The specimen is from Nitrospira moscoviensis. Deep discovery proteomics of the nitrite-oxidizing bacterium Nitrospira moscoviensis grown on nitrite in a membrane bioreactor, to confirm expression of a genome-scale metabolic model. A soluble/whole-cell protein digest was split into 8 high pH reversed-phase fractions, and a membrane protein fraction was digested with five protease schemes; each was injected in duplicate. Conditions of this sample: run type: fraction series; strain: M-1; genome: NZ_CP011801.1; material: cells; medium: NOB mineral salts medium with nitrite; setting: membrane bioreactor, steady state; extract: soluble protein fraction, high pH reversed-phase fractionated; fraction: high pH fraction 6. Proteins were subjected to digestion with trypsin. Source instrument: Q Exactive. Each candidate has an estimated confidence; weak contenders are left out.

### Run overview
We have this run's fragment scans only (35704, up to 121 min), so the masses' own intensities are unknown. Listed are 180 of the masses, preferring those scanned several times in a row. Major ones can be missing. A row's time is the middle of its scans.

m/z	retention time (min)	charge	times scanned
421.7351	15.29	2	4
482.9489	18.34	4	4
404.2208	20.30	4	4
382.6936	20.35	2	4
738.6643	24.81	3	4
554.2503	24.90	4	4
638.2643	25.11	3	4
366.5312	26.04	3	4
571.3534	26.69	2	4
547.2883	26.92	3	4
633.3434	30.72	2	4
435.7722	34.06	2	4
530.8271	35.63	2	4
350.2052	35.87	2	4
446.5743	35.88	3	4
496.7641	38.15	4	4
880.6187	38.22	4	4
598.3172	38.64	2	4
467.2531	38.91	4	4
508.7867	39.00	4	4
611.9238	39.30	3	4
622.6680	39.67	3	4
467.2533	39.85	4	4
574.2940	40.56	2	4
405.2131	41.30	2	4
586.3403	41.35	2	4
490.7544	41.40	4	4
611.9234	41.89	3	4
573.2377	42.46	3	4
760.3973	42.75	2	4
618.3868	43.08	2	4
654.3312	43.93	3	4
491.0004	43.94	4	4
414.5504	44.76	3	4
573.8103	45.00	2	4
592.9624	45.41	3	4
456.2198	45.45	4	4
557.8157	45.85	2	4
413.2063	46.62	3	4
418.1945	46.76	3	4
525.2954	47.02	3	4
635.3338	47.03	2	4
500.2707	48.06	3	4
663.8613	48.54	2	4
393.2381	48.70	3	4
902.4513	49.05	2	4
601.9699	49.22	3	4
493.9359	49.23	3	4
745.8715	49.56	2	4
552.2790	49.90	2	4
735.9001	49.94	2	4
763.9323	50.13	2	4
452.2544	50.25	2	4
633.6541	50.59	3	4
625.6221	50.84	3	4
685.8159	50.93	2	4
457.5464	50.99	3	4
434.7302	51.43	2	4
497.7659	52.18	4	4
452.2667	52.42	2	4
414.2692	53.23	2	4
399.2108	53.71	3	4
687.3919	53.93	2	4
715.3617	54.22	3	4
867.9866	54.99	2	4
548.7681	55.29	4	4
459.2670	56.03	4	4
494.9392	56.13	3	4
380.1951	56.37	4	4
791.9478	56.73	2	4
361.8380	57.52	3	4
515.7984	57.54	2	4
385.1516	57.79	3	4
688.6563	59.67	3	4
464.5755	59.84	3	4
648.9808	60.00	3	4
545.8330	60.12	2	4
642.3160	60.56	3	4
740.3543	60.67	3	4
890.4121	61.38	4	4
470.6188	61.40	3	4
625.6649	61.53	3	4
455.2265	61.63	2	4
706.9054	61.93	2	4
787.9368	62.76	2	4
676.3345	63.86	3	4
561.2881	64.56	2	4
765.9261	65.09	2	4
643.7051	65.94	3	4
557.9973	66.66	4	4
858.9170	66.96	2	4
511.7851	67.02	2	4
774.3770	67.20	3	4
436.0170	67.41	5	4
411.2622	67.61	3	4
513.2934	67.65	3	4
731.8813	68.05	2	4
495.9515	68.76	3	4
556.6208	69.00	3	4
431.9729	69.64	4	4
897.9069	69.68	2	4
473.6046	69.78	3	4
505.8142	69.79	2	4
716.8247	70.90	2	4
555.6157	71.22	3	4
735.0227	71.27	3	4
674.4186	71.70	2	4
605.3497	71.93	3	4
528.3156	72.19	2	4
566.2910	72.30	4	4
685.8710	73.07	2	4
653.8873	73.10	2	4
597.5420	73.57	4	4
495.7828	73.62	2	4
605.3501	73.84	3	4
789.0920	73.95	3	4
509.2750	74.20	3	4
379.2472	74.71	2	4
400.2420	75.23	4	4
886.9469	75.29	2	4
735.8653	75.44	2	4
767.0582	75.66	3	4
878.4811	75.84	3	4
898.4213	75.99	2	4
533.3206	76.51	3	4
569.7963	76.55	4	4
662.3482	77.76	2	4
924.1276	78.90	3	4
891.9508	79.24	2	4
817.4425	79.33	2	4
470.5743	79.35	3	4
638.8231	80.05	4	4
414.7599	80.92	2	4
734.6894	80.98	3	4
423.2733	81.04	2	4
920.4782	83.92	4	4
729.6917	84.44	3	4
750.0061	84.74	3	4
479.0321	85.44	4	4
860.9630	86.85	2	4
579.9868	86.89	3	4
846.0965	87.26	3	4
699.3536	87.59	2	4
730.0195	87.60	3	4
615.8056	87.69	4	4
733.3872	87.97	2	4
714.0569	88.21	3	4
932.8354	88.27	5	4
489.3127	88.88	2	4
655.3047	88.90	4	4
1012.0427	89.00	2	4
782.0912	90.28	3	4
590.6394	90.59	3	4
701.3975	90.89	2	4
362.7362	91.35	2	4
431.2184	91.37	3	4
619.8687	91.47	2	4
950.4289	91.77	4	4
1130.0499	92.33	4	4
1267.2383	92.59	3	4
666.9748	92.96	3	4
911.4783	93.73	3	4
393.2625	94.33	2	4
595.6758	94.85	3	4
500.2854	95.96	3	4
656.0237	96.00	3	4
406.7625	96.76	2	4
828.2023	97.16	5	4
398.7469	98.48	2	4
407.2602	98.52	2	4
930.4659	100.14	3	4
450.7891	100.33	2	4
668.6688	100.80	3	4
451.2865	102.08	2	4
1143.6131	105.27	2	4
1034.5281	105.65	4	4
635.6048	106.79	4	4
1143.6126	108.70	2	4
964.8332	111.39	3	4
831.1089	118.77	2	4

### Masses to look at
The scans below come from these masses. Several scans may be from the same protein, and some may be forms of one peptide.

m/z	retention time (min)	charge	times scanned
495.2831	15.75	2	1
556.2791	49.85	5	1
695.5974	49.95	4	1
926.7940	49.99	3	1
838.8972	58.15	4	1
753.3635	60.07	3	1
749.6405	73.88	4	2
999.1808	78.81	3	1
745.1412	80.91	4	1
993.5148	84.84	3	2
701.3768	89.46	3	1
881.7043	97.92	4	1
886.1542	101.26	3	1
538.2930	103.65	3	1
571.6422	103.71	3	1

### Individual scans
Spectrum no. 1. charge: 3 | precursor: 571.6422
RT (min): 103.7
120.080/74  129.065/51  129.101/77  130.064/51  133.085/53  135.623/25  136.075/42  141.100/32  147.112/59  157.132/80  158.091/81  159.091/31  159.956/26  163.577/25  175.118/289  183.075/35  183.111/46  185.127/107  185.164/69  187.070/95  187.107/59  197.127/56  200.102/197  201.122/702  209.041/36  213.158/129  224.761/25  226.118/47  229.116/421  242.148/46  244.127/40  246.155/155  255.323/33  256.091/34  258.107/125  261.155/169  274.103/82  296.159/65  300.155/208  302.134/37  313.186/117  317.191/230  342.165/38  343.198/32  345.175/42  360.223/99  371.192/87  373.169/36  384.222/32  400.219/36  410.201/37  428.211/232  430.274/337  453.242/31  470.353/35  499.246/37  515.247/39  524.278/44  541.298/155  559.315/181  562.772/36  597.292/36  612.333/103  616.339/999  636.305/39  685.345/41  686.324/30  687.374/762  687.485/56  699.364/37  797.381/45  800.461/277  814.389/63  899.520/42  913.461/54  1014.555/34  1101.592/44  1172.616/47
Leading candidate: DLAQIASDVLAGEIAAR
Confidence: secure
Competing matches: none in contention
Identified fragments: y1 = 175.118; y2 = 246.155; y3 = 317.191; y4 = 430.274; y5 = 559.315; y6 = 616.339; y7 = 687.374; y8 = 800.461; y9 = 899.520; y10 = 1014.555; y11 = 1101.592; y12 = 1172.616; b2 = 229.116; b3 = 300.155; b4 = 428.211; b5 = 541.298; b6 = 612.333; b7 = 699.364; b8 = 814.389; b9 = 913.461; y1-NH3 = 158.091; b4-H2O = 410.201; a2 = 201.122; a4 = 400.219; internal AG = 129.065; internal LA-CO = 157.132; internal LA = 185.127; internal VL-CO = 185.164; internal GE = 187.070; internal AQ = 200.102; internal VL = 213.158; internal QI = 242.148; internal ASD-H2O = 256.091; internal AGE = 258.107; internal ASD = 274.103; internal SDV = 302.134; internal LAQ = 313.186; internal LAGE = 371.192; internal ASDV = 373.169; internal AQIA = 384.222

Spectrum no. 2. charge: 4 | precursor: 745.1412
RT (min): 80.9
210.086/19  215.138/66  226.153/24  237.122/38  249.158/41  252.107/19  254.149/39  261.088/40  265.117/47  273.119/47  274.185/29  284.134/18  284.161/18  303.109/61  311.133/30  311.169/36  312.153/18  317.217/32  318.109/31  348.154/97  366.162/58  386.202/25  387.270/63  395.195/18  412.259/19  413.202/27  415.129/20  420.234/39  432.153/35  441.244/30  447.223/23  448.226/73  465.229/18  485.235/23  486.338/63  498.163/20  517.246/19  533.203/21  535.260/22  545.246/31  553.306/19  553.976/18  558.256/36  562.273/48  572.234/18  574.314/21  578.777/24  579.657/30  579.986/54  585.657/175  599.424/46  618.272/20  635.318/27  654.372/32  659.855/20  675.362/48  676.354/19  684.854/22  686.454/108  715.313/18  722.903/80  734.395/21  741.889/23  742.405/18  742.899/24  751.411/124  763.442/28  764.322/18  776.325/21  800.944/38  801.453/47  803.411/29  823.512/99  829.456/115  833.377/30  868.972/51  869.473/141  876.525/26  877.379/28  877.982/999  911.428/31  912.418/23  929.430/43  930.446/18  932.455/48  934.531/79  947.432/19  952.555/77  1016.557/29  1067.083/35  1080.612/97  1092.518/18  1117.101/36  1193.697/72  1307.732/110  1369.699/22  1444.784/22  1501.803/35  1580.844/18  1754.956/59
Leading candidate: LTNGMEVTTYIPGVGHNLQEHSIVLVR
Confidence: secure
Competing matches: none in contention
Identified fragments: y2 = 274.185; y3 = 387.270; y4 = 486.338; y5 = 599.424; y6 = 686.454; y7 = 823.512; y7 2+ = 412.259; y8 = 952.555; y9 = 1080.612; y10 = 1193.697; y11 = 1307.732; y11 2+ = 654.372; y12 = 1444.784; y12 2+ = 722.903; y13 = 1501.803; y13 2+ = 751.411; y14 2+ = 800.944; y15 2+ = 829.456; y15 3+ = 553.306; y16 = 1754.956; y16 2+ = 877.982; y16 3+ = 585.657; y17 2+ = 934.531; y20 2+ = 1117.101; b2 = 215.138; b4 = 386.202; b5 = 517.246; y13-H2O 2+ = 742.405; y13-NH3 2+ = 742.899; y16-H2O 2+ = 868.972; y16-NH3 2+ = 869.473; b3-H2O = 311.169; b3-NH3 = 312.153; b9-H2O = 929.430; internal TY-CO = 237.122; internal HN = 252.107; internal PGV = 254.149; internal ME = 261.088; internal TY = 265.117; internal TNG = 273.119; internal NGM = 303.109; internal GME = 318.109; internal TTY-H2O = 348.154; internal TTY = 366.162; internal NGME = 432.153; internal PGVGH = 448.226; internal VTTY = 465.229; internal NLQE = 485.235; internal PGVGHN = 562.273

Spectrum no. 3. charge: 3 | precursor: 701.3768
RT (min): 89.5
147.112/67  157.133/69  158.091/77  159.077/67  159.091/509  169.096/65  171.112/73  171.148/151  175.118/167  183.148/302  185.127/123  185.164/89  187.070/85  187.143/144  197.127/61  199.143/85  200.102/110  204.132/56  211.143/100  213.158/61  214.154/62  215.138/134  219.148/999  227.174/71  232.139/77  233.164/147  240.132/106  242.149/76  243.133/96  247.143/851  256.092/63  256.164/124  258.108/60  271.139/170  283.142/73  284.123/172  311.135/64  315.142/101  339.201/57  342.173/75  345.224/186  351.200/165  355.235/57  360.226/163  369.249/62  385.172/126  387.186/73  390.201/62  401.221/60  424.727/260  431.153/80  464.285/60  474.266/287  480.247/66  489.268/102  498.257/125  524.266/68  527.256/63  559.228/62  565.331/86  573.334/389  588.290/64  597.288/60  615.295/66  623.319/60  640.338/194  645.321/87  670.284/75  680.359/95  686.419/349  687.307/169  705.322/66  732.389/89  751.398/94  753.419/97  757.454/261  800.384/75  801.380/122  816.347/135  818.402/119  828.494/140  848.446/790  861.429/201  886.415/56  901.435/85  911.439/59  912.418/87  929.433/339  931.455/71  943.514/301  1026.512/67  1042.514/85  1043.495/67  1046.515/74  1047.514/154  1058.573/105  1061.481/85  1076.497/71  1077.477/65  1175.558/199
Leading candidate: no peptide assigned

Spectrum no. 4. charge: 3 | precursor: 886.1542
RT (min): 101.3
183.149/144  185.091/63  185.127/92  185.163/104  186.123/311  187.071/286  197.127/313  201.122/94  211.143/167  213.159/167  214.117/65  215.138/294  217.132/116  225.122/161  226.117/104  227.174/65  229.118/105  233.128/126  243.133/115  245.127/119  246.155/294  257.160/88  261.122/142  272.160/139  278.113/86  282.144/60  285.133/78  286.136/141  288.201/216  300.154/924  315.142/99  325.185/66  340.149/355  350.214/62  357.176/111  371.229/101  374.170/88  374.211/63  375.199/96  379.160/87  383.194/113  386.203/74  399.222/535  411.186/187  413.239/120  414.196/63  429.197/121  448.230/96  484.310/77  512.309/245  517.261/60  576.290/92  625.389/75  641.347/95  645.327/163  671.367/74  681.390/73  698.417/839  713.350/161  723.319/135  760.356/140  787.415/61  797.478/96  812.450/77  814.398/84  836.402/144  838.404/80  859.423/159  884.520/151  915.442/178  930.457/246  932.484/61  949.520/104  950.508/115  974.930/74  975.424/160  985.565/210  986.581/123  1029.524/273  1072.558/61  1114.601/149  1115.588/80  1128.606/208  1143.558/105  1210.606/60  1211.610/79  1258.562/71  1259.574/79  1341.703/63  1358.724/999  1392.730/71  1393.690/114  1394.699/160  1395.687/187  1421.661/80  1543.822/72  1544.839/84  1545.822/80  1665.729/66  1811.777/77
Leading candidate: DAIVLLEGVEAGKPFETSVPLIEAR picked at isotope +3
Confidence: secure
Competing matches: none in contention
Identified fragments: y2 = 246.155; y3 = 375.199; y6 = 698.417; y7 = 797.478; y8 = 884.520; y9 = 985.565; y10 = 1114.601; y12 = 1358.724; y18 2+ = 950.508; b2 = 187.071; b3 = 300.154; b4 = 399.222; b5 = 512.309; b6 = 625.389; y6-NH3 = 681.390; y12-NH3 = 1341.703; b3-H2O = 282.144; a3 = 272.160; a4 = 371.229; a5 = 484.310; internal AGK = 257.160; internal GVEA = 357.176; internal PFE = 374.170; internal EAGK = 386.203; internal LLEG = 413.239

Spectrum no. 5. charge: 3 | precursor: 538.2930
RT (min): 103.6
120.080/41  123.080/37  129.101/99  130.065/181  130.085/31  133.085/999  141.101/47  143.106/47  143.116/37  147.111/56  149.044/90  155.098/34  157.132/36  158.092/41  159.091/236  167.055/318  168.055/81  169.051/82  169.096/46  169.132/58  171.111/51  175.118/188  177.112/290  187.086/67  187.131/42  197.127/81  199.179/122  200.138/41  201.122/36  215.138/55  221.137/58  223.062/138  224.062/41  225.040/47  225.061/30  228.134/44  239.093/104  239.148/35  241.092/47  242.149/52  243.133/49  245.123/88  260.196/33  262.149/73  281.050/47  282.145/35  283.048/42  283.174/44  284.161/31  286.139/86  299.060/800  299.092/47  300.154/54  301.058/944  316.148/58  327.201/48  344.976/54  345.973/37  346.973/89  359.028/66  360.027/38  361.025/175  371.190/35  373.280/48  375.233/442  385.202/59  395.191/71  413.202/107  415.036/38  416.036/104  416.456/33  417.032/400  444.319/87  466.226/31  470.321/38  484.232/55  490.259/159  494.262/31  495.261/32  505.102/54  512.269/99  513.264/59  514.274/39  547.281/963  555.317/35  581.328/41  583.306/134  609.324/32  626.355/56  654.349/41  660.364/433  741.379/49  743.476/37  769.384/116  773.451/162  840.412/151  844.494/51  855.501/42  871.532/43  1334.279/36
Leading candidate: APVSEVWALIGDLSR
Confidence: secure
Competing matches: none in contention
Identified fragments: y1 = 175.118; y2 = 262.149; y3 = 375.233; y4 = 490.259; y5 = 547.281; y6 = 660.364; y7 = 773.451; b2 = 169.096; b6 = 583.306; b7 = 769.384; y1-NH3 = 158.092; y2-NH3 = 245.123; b5-H2O = 466.226; a2 = 141.101; internal PVS = 284.161; internal IGD = 286.139; internal VSE = 316.148; internal PVSE = 413.202; internal PVSEV = 512.269; Imm-W = 159.091

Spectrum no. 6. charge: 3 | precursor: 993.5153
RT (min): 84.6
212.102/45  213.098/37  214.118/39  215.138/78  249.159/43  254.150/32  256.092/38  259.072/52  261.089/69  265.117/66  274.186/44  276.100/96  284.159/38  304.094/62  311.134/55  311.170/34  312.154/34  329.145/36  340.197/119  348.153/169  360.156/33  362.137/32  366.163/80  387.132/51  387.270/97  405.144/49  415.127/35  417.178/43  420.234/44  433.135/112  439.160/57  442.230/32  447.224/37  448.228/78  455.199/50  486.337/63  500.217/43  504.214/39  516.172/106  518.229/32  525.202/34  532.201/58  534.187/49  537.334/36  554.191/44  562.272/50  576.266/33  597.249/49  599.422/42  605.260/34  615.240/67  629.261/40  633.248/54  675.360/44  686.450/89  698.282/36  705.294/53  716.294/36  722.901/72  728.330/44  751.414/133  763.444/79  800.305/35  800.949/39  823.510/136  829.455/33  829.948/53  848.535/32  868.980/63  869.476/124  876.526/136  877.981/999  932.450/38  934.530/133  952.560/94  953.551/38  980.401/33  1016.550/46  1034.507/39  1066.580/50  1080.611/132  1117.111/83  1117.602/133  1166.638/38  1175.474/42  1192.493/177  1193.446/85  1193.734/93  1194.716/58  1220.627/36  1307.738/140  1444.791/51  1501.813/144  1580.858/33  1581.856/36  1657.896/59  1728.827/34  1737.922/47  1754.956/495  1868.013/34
Against scan 2, the neutral mass is about 0.99 Da heavier. Recurring here: scan 2's y13, y13 2+, y14 2+, y15 2+, y16, y16 2+, y17 2+ and y20 2+. Shifted by that mass: scan 2's b5 to 518.229.
Leading candidate: LTN(deam)GMEVTTYIPGVGHNLQEHSIVLVR
Confidence: probable
Competing matches: none in contention
Identified fragments: y2 = 274.186; y3 = 387.270; y4 = 486.337; y5 = 599.422; y6 = 686.450; y7 = 823.510; y8 = 952.560; y9 = 1080.611; y11 = 1307.738; y12 = 1444.791; y12 2+ = 722.901; y13 = 1501.813; y13 2+ = 751.414; y14 2+ = 800.949; y15 = 1657.896; y15 2+ = 829.455; y16 = 1754.956; y16 2+ = 877.981; y17 2+ = 934.530; y19 2+ = 1066.580; y20 2+ = 1117.111; y21 2+ = 1166.638; b2 = 215.138; b5 = 518.229; y16-NH3 = 1737.922; y16-H2O 2+ = 868.980; y16-NH3 2+ = 869.476; b3-H2O = 312.154; b5-H2O = 500.217; b6-H2O = 629.261; b7-H2O = 728.330; internal GVG = 214.118; internal PGV = 254.150; internal ME = 261.089; internal TY = 265.117; internal N(deam)GM = 304.094; internal PGVG = 311.170; internal TTY-H2O = 348.153; internal MEV = 360.156; internal TTY = 366.163; internal TN(deam)GM = 405.144; internal GMEV = 417.178; internal N(deam)GME = 433.135; internal PGVGH = 448.228; internal PGVGHN = 562.272

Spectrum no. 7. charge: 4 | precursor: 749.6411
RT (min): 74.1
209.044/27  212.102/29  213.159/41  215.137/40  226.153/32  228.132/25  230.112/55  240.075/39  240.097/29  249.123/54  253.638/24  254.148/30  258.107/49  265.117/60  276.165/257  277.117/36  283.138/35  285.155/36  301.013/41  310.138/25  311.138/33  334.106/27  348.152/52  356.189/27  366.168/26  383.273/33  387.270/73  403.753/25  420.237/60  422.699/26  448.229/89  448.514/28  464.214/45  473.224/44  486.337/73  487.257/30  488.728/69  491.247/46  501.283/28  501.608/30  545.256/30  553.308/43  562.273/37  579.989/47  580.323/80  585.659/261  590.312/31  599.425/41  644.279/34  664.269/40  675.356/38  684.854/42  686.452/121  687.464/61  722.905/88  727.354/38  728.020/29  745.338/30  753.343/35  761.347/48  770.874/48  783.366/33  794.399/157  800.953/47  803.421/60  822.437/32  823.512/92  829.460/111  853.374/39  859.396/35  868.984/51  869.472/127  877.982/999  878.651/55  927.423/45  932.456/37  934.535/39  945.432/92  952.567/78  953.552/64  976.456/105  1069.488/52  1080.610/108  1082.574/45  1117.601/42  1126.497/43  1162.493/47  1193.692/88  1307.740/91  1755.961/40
Leading candidate: LTNGM(ox)EVTTYIPGVGHNLQEHSIVLVR picked at isotope +2
Confidence: secure
Competing matches: none in contention
Identified fragments: y3 = 387.270; y4 = 486.337; y5 = 599.425; y6 = 686.452; y7 = 823.512; y8 = 952.567; y9 = 1080.610; y10 = 1193.692; y11 = 1307.740; y12 2+ = 722.905; y13 3+ = 501.283; y14 2+ = 800.953; y15 2+ = 829.460; y15 3+ = 553.308; y16 2+ = 877.982; y16 3+ = 585.659; y17 2+ = 934.535; b2 = 215.137; b7 = 761.347; b10 = 1126.497; y7-NH3 2+ = 403.753; y16-H2O 2+ = 868.984; y16-NH3 2+ = 869.472; b6-H2O = 644.279; b9-H2O = 945.432; internal IV = 213.159; internal NL = 228.132; internal QE-CO = 230.112; internal QE-H2O = 240.097; internal PGV = 254.148; internal QE = 258.107; internal TY = 265.117; internal GM(ox)E = 334.106; internal TTY-H2O = 348.152; internal NLQ = 356.189; internal TTY = 366.168; internal PGVGH = 448.229; internal PGVGHN = 562.273

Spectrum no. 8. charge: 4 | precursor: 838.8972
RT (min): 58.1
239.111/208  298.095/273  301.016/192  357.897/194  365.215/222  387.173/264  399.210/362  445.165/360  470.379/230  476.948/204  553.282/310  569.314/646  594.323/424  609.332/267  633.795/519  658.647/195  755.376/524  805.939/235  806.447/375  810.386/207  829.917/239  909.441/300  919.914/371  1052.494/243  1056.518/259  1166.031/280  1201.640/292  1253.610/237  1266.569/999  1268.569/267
Leading candidate: VVATHDASGALTEYVC(cam)HFKPGENNGEGISHR
Confidence: uncertain
Competing matches: none in contention
Identified fragments: y3 = 399.210; y5 = 569.314; y7 = 755.376; y12 = 1266.569; y12 2+ = 633.795; y16 2+ = 919.914; y20 2+ = 1166.031; b10 = 909.441; b12-H2O 2+ = 553.282; internal TH = 239.111; internal C(cam)H = 298.095; internal C(cam)HF = 445.165

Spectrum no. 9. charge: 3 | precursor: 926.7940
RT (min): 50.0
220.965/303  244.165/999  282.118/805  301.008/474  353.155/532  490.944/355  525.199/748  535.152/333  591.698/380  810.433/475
Leading candidate: GSHAGDPVPLYDNLGSLHHSITAGHPK picked at isotope +1
Confidence: uncertain
Competing matches: none in contention
Identified fragments: y2 = 244.165; y8 = 810.433; b3 = 282.118; b4 = 353.155; b6 = 525.199

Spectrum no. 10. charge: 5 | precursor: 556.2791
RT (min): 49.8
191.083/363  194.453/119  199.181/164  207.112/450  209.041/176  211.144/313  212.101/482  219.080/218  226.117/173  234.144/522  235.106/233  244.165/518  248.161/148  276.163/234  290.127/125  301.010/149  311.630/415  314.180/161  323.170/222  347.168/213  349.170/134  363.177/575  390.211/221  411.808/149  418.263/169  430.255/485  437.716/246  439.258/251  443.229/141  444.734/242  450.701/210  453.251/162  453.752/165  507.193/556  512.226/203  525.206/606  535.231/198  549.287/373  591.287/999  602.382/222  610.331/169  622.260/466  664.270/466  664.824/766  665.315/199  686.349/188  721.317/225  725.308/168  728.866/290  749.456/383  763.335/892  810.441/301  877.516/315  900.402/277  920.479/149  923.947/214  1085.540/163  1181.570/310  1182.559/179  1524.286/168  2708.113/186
Leading candidate: GSHAGDPVPLYDNLGSLHHSITAGHPK
Confidence: probable
Competing matches: none in contention
Identified fragments: y2 = 244.165; y6 = 610.331; y8 = 810.441; y17 2+ = 923.947; y19 3+ = 686.349; b6 = 525.206; b7 = 622.260; b7 2+ = 311.630; b8 = 721.317; b6-H2O = 507.193; internal AGHP = 363.177

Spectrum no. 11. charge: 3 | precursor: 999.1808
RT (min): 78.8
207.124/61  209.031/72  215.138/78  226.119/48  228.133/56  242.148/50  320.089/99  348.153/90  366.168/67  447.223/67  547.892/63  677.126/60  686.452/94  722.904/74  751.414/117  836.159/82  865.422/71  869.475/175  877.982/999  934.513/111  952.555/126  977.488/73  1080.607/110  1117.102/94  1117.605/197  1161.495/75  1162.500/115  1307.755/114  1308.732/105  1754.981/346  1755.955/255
Leading candidate: LTN(deam)GM(ox)EVTTYIPGVGHNLQEHSIVLVR picked at isotope +1
Confidence: probable
Competing matches: LTNGM(ox)EVTTYIPGVGHNLQEHSIVLVR picked at isotope +2 [outside chance]
A deamidated peptide is hard to tell from a heavier isotope of the unmodified one.
Identified fragments, taking the likeliest candidate: y6 = 686.452; y8 = 952.555; y9 = 1080.607; y11 = 1307.755; y12 2+ = 722.904; y13 2+ = 751.414; y16 = 1754.981; y16 2+ = 877.982; y17 2+ = 934.513; y20 2+ = 1117.102; b2 = 215.138; y16-NH3 2+ = 869.475; internal NL = 228.133; internal LQ = 242.148; internal N(deam)GM(ox) = 320.089; y20 2+ isotope = 1117.605

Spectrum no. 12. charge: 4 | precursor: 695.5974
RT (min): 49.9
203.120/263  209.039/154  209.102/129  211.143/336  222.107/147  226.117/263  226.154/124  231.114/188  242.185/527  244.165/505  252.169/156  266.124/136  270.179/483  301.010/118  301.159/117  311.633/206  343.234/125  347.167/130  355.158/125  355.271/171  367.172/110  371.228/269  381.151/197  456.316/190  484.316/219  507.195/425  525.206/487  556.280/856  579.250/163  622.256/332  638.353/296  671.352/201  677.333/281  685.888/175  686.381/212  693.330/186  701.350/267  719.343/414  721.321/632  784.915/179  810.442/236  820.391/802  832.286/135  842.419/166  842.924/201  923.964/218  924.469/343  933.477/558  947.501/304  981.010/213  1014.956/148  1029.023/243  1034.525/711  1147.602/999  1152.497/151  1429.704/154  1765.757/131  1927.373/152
Leading candidate: GSHAGDPVPLYDNLGSLHHSITAGHPK picked at isotope +2
Confidence: probable
Competing matches: none in contention
Identified fragments: y2 = 244.165; y8 = 810.442; y9 = 947.501; y13 2+ = 671.352; y15 2+ = 784.915; y16 2+ = 842.419; y17 2+ = 923.964; y19 2+ = 1029.023; b6 = 525.206; b7 = 622.256; b7 2+ = 311.633; b8 = 721.321; y2-H2O = 226.154; b6-H2O = 507.195; a8 = 693.330; internal HAG = 266.124; internal TAGH = 367.172; internal LGSL = 371.228; internal HAGD = 381.151; y16 2+ isotope = 842.924; y17 2+ isotope = 924.469

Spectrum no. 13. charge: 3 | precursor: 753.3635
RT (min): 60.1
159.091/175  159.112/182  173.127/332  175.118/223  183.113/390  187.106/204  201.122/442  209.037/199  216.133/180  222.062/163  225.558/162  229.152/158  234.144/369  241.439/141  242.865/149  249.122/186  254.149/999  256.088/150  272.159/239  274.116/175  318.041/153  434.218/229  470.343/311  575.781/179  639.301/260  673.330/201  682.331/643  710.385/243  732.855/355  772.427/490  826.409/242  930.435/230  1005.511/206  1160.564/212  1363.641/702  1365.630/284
Leading candidate: LSAMGFSVTPC(cam)TTGKDAVAESK picked at isotope +1
Confidence: probable
Competing matches: none in contention
Identified fragments: y2 = 234.144; y4 = 434.218; y10 = 1005.511; y13 = 1363.641; y13 2+ = 682.331; y14 2+ = 732.855; b2 = 201.122; b3 = 272.159; y2-H2O = 216.133; y13-H2O 2+ = 673.330; b2-H2O = 183.113; b3-H2O = 254.149; a2 = 173.127; internal SV-CO = 159.112; internal SV = 187.106

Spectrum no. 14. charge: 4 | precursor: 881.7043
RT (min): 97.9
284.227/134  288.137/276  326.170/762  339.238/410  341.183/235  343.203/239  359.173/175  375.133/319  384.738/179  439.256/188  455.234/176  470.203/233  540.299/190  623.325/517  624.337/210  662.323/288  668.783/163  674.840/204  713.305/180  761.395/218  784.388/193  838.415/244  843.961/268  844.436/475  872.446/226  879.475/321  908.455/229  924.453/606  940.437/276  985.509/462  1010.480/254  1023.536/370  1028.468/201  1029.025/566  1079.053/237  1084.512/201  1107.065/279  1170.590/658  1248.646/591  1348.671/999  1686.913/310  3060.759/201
Leading candidate: QDMITPDLLPSVGVSPDAPLKPLTEAKEEFER picked at isotope +1
Confidence: probable
Competing matches: none in contention
Identified fragments: y7 = 908.455; y11 = 1348.671; y11 2+ = 674.840; y14 = 1686.913; y14 2+ = 843.961; y15 2+ = 879.475; y17 2+ = 985.509; y18 2+ = 1029.025; y20 2+ = 1107.065; y23 2+ = 1248.646; b3 = 375.133; b4-H2O = 470.203; b9-NH3 = 1010.480; b21-H2O 2+ = 1079.053; internal PDL = 326.170; internal PLK = 339.238; internal PSVG = 341.183; internal PDLL = 439.256

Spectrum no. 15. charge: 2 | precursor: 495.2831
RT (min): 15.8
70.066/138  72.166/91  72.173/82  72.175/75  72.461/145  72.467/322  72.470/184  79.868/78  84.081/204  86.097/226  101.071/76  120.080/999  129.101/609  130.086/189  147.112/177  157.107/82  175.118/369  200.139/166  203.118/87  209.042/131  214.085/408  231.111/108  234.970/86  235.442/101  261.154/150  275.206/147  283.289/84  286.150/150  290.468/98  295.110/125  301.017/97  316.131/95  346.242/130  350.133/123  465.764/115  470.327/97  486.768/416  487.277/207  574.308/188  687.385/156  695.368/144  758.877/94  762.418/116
Leading candidate: RAFQAIQR
Confidence: favoured
Competing matches: none in contention
Identified fragments: y1 = 175.118; y6 = 762.418; b5 = 574.308; b6 = 687.385; y1-H2O = 157.107; y2-NH3 = 286.150; prec-NH3 2+ = 486.768; Imm-L/I = 86.097; Imm-Q = 101.071; Imm-F = 120.080

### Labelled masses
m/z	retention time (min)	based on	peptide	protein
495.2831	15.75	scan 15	RAFQAIQR (uncertain)	Tetratricopeptide repeat protein (A0A0K2G6J2), if the peptide is right
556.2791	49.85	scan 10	GSHAGDPVPLYDNLGSLHHSITAGHPK	Tetratricopeptide repeat protein (A0A0K2G6J2)
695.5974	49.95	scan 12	GSHAGDPVPLYDNLGSLHHSITAGHPK picked at isotope +2	Tetratricopeptide repeat protein (A0A0K2G6J2)
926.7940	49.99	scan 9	GSHAGDPVPLYDNLGSLHHSITAGHPK picked at isotope +1 (uncertain)	Tetratricopeptide repeat protein (A0A0K2G6J2), if the peptide is right
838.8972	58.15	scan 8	VVATHDASGALTEYVC(cam)HFKPGENNGEGISHR (uncertain)	Coenzyme Q-binding protein COQ10 START domain-containing protein (A0A0K2GHU2), if the peptide is right
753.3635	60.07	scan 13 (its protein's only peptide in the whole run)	LSAMGFSVTPC(cam)TTGKDAVAESK picked at isotope +1	yfhA (rests on one peptide)
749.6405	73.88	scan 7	LTNGM(ox)EVTTYIPGVGHNLQEHSIVLVR picked at isotope +2	rpsL
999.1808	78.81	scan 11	LTN(deam)GM(ox)EVTTYIPGVGHNLQEHSIVLVR picked at isotope +1	rpsL
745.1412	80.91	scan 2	LTNGMEVTTYIPGVGHNLQEHSIVLVR	rpsL
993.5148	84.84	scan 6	LTN(deam)GMEVTTYIPGVGHNLQEHSIVLVR	rpsL
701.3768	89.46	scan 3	unknown	-
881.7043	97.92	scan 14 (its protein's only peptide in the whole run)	QDMITPDLLPSVGVSPDAPLKPLTEAKEEFER picked at isotope +1	yfhA (rests on one peptide)
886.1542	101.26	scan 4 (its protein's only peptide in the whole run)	DAIVLLEGVEAGKPFETSVPLIEAR picked at isotope +3	Uncharacterized protein (A0A0K2GGG6) (rests on one peptide)
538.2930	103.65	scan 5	APVSEVWALIGDLSR	Coenzyme Q-binding protein COQ10 START domain-containing protein (A0A0K2GHU2)
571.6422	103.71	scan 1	DLAQIASDVLAGEIAAR	Tetratricopeptide repeat protein (A0A0K2G6J2)

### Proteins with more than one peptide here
- Scans 1, 10 and 12: 2 peptides of Tetratricopeptide repeat protein (NITMOv2_0020, A0A0K2G6J2). These scans cover residues 37-63 and 435-451 of its 558 residues. Scans 9 and 15 may belong here too.
- Scans 13 and 14: 2 peptides of Putative DNA-binding response regulator in two-component system (yfhA, A0A0K2GCF9). These scans cover residues 23-44 and 377-408 of its 474 residues.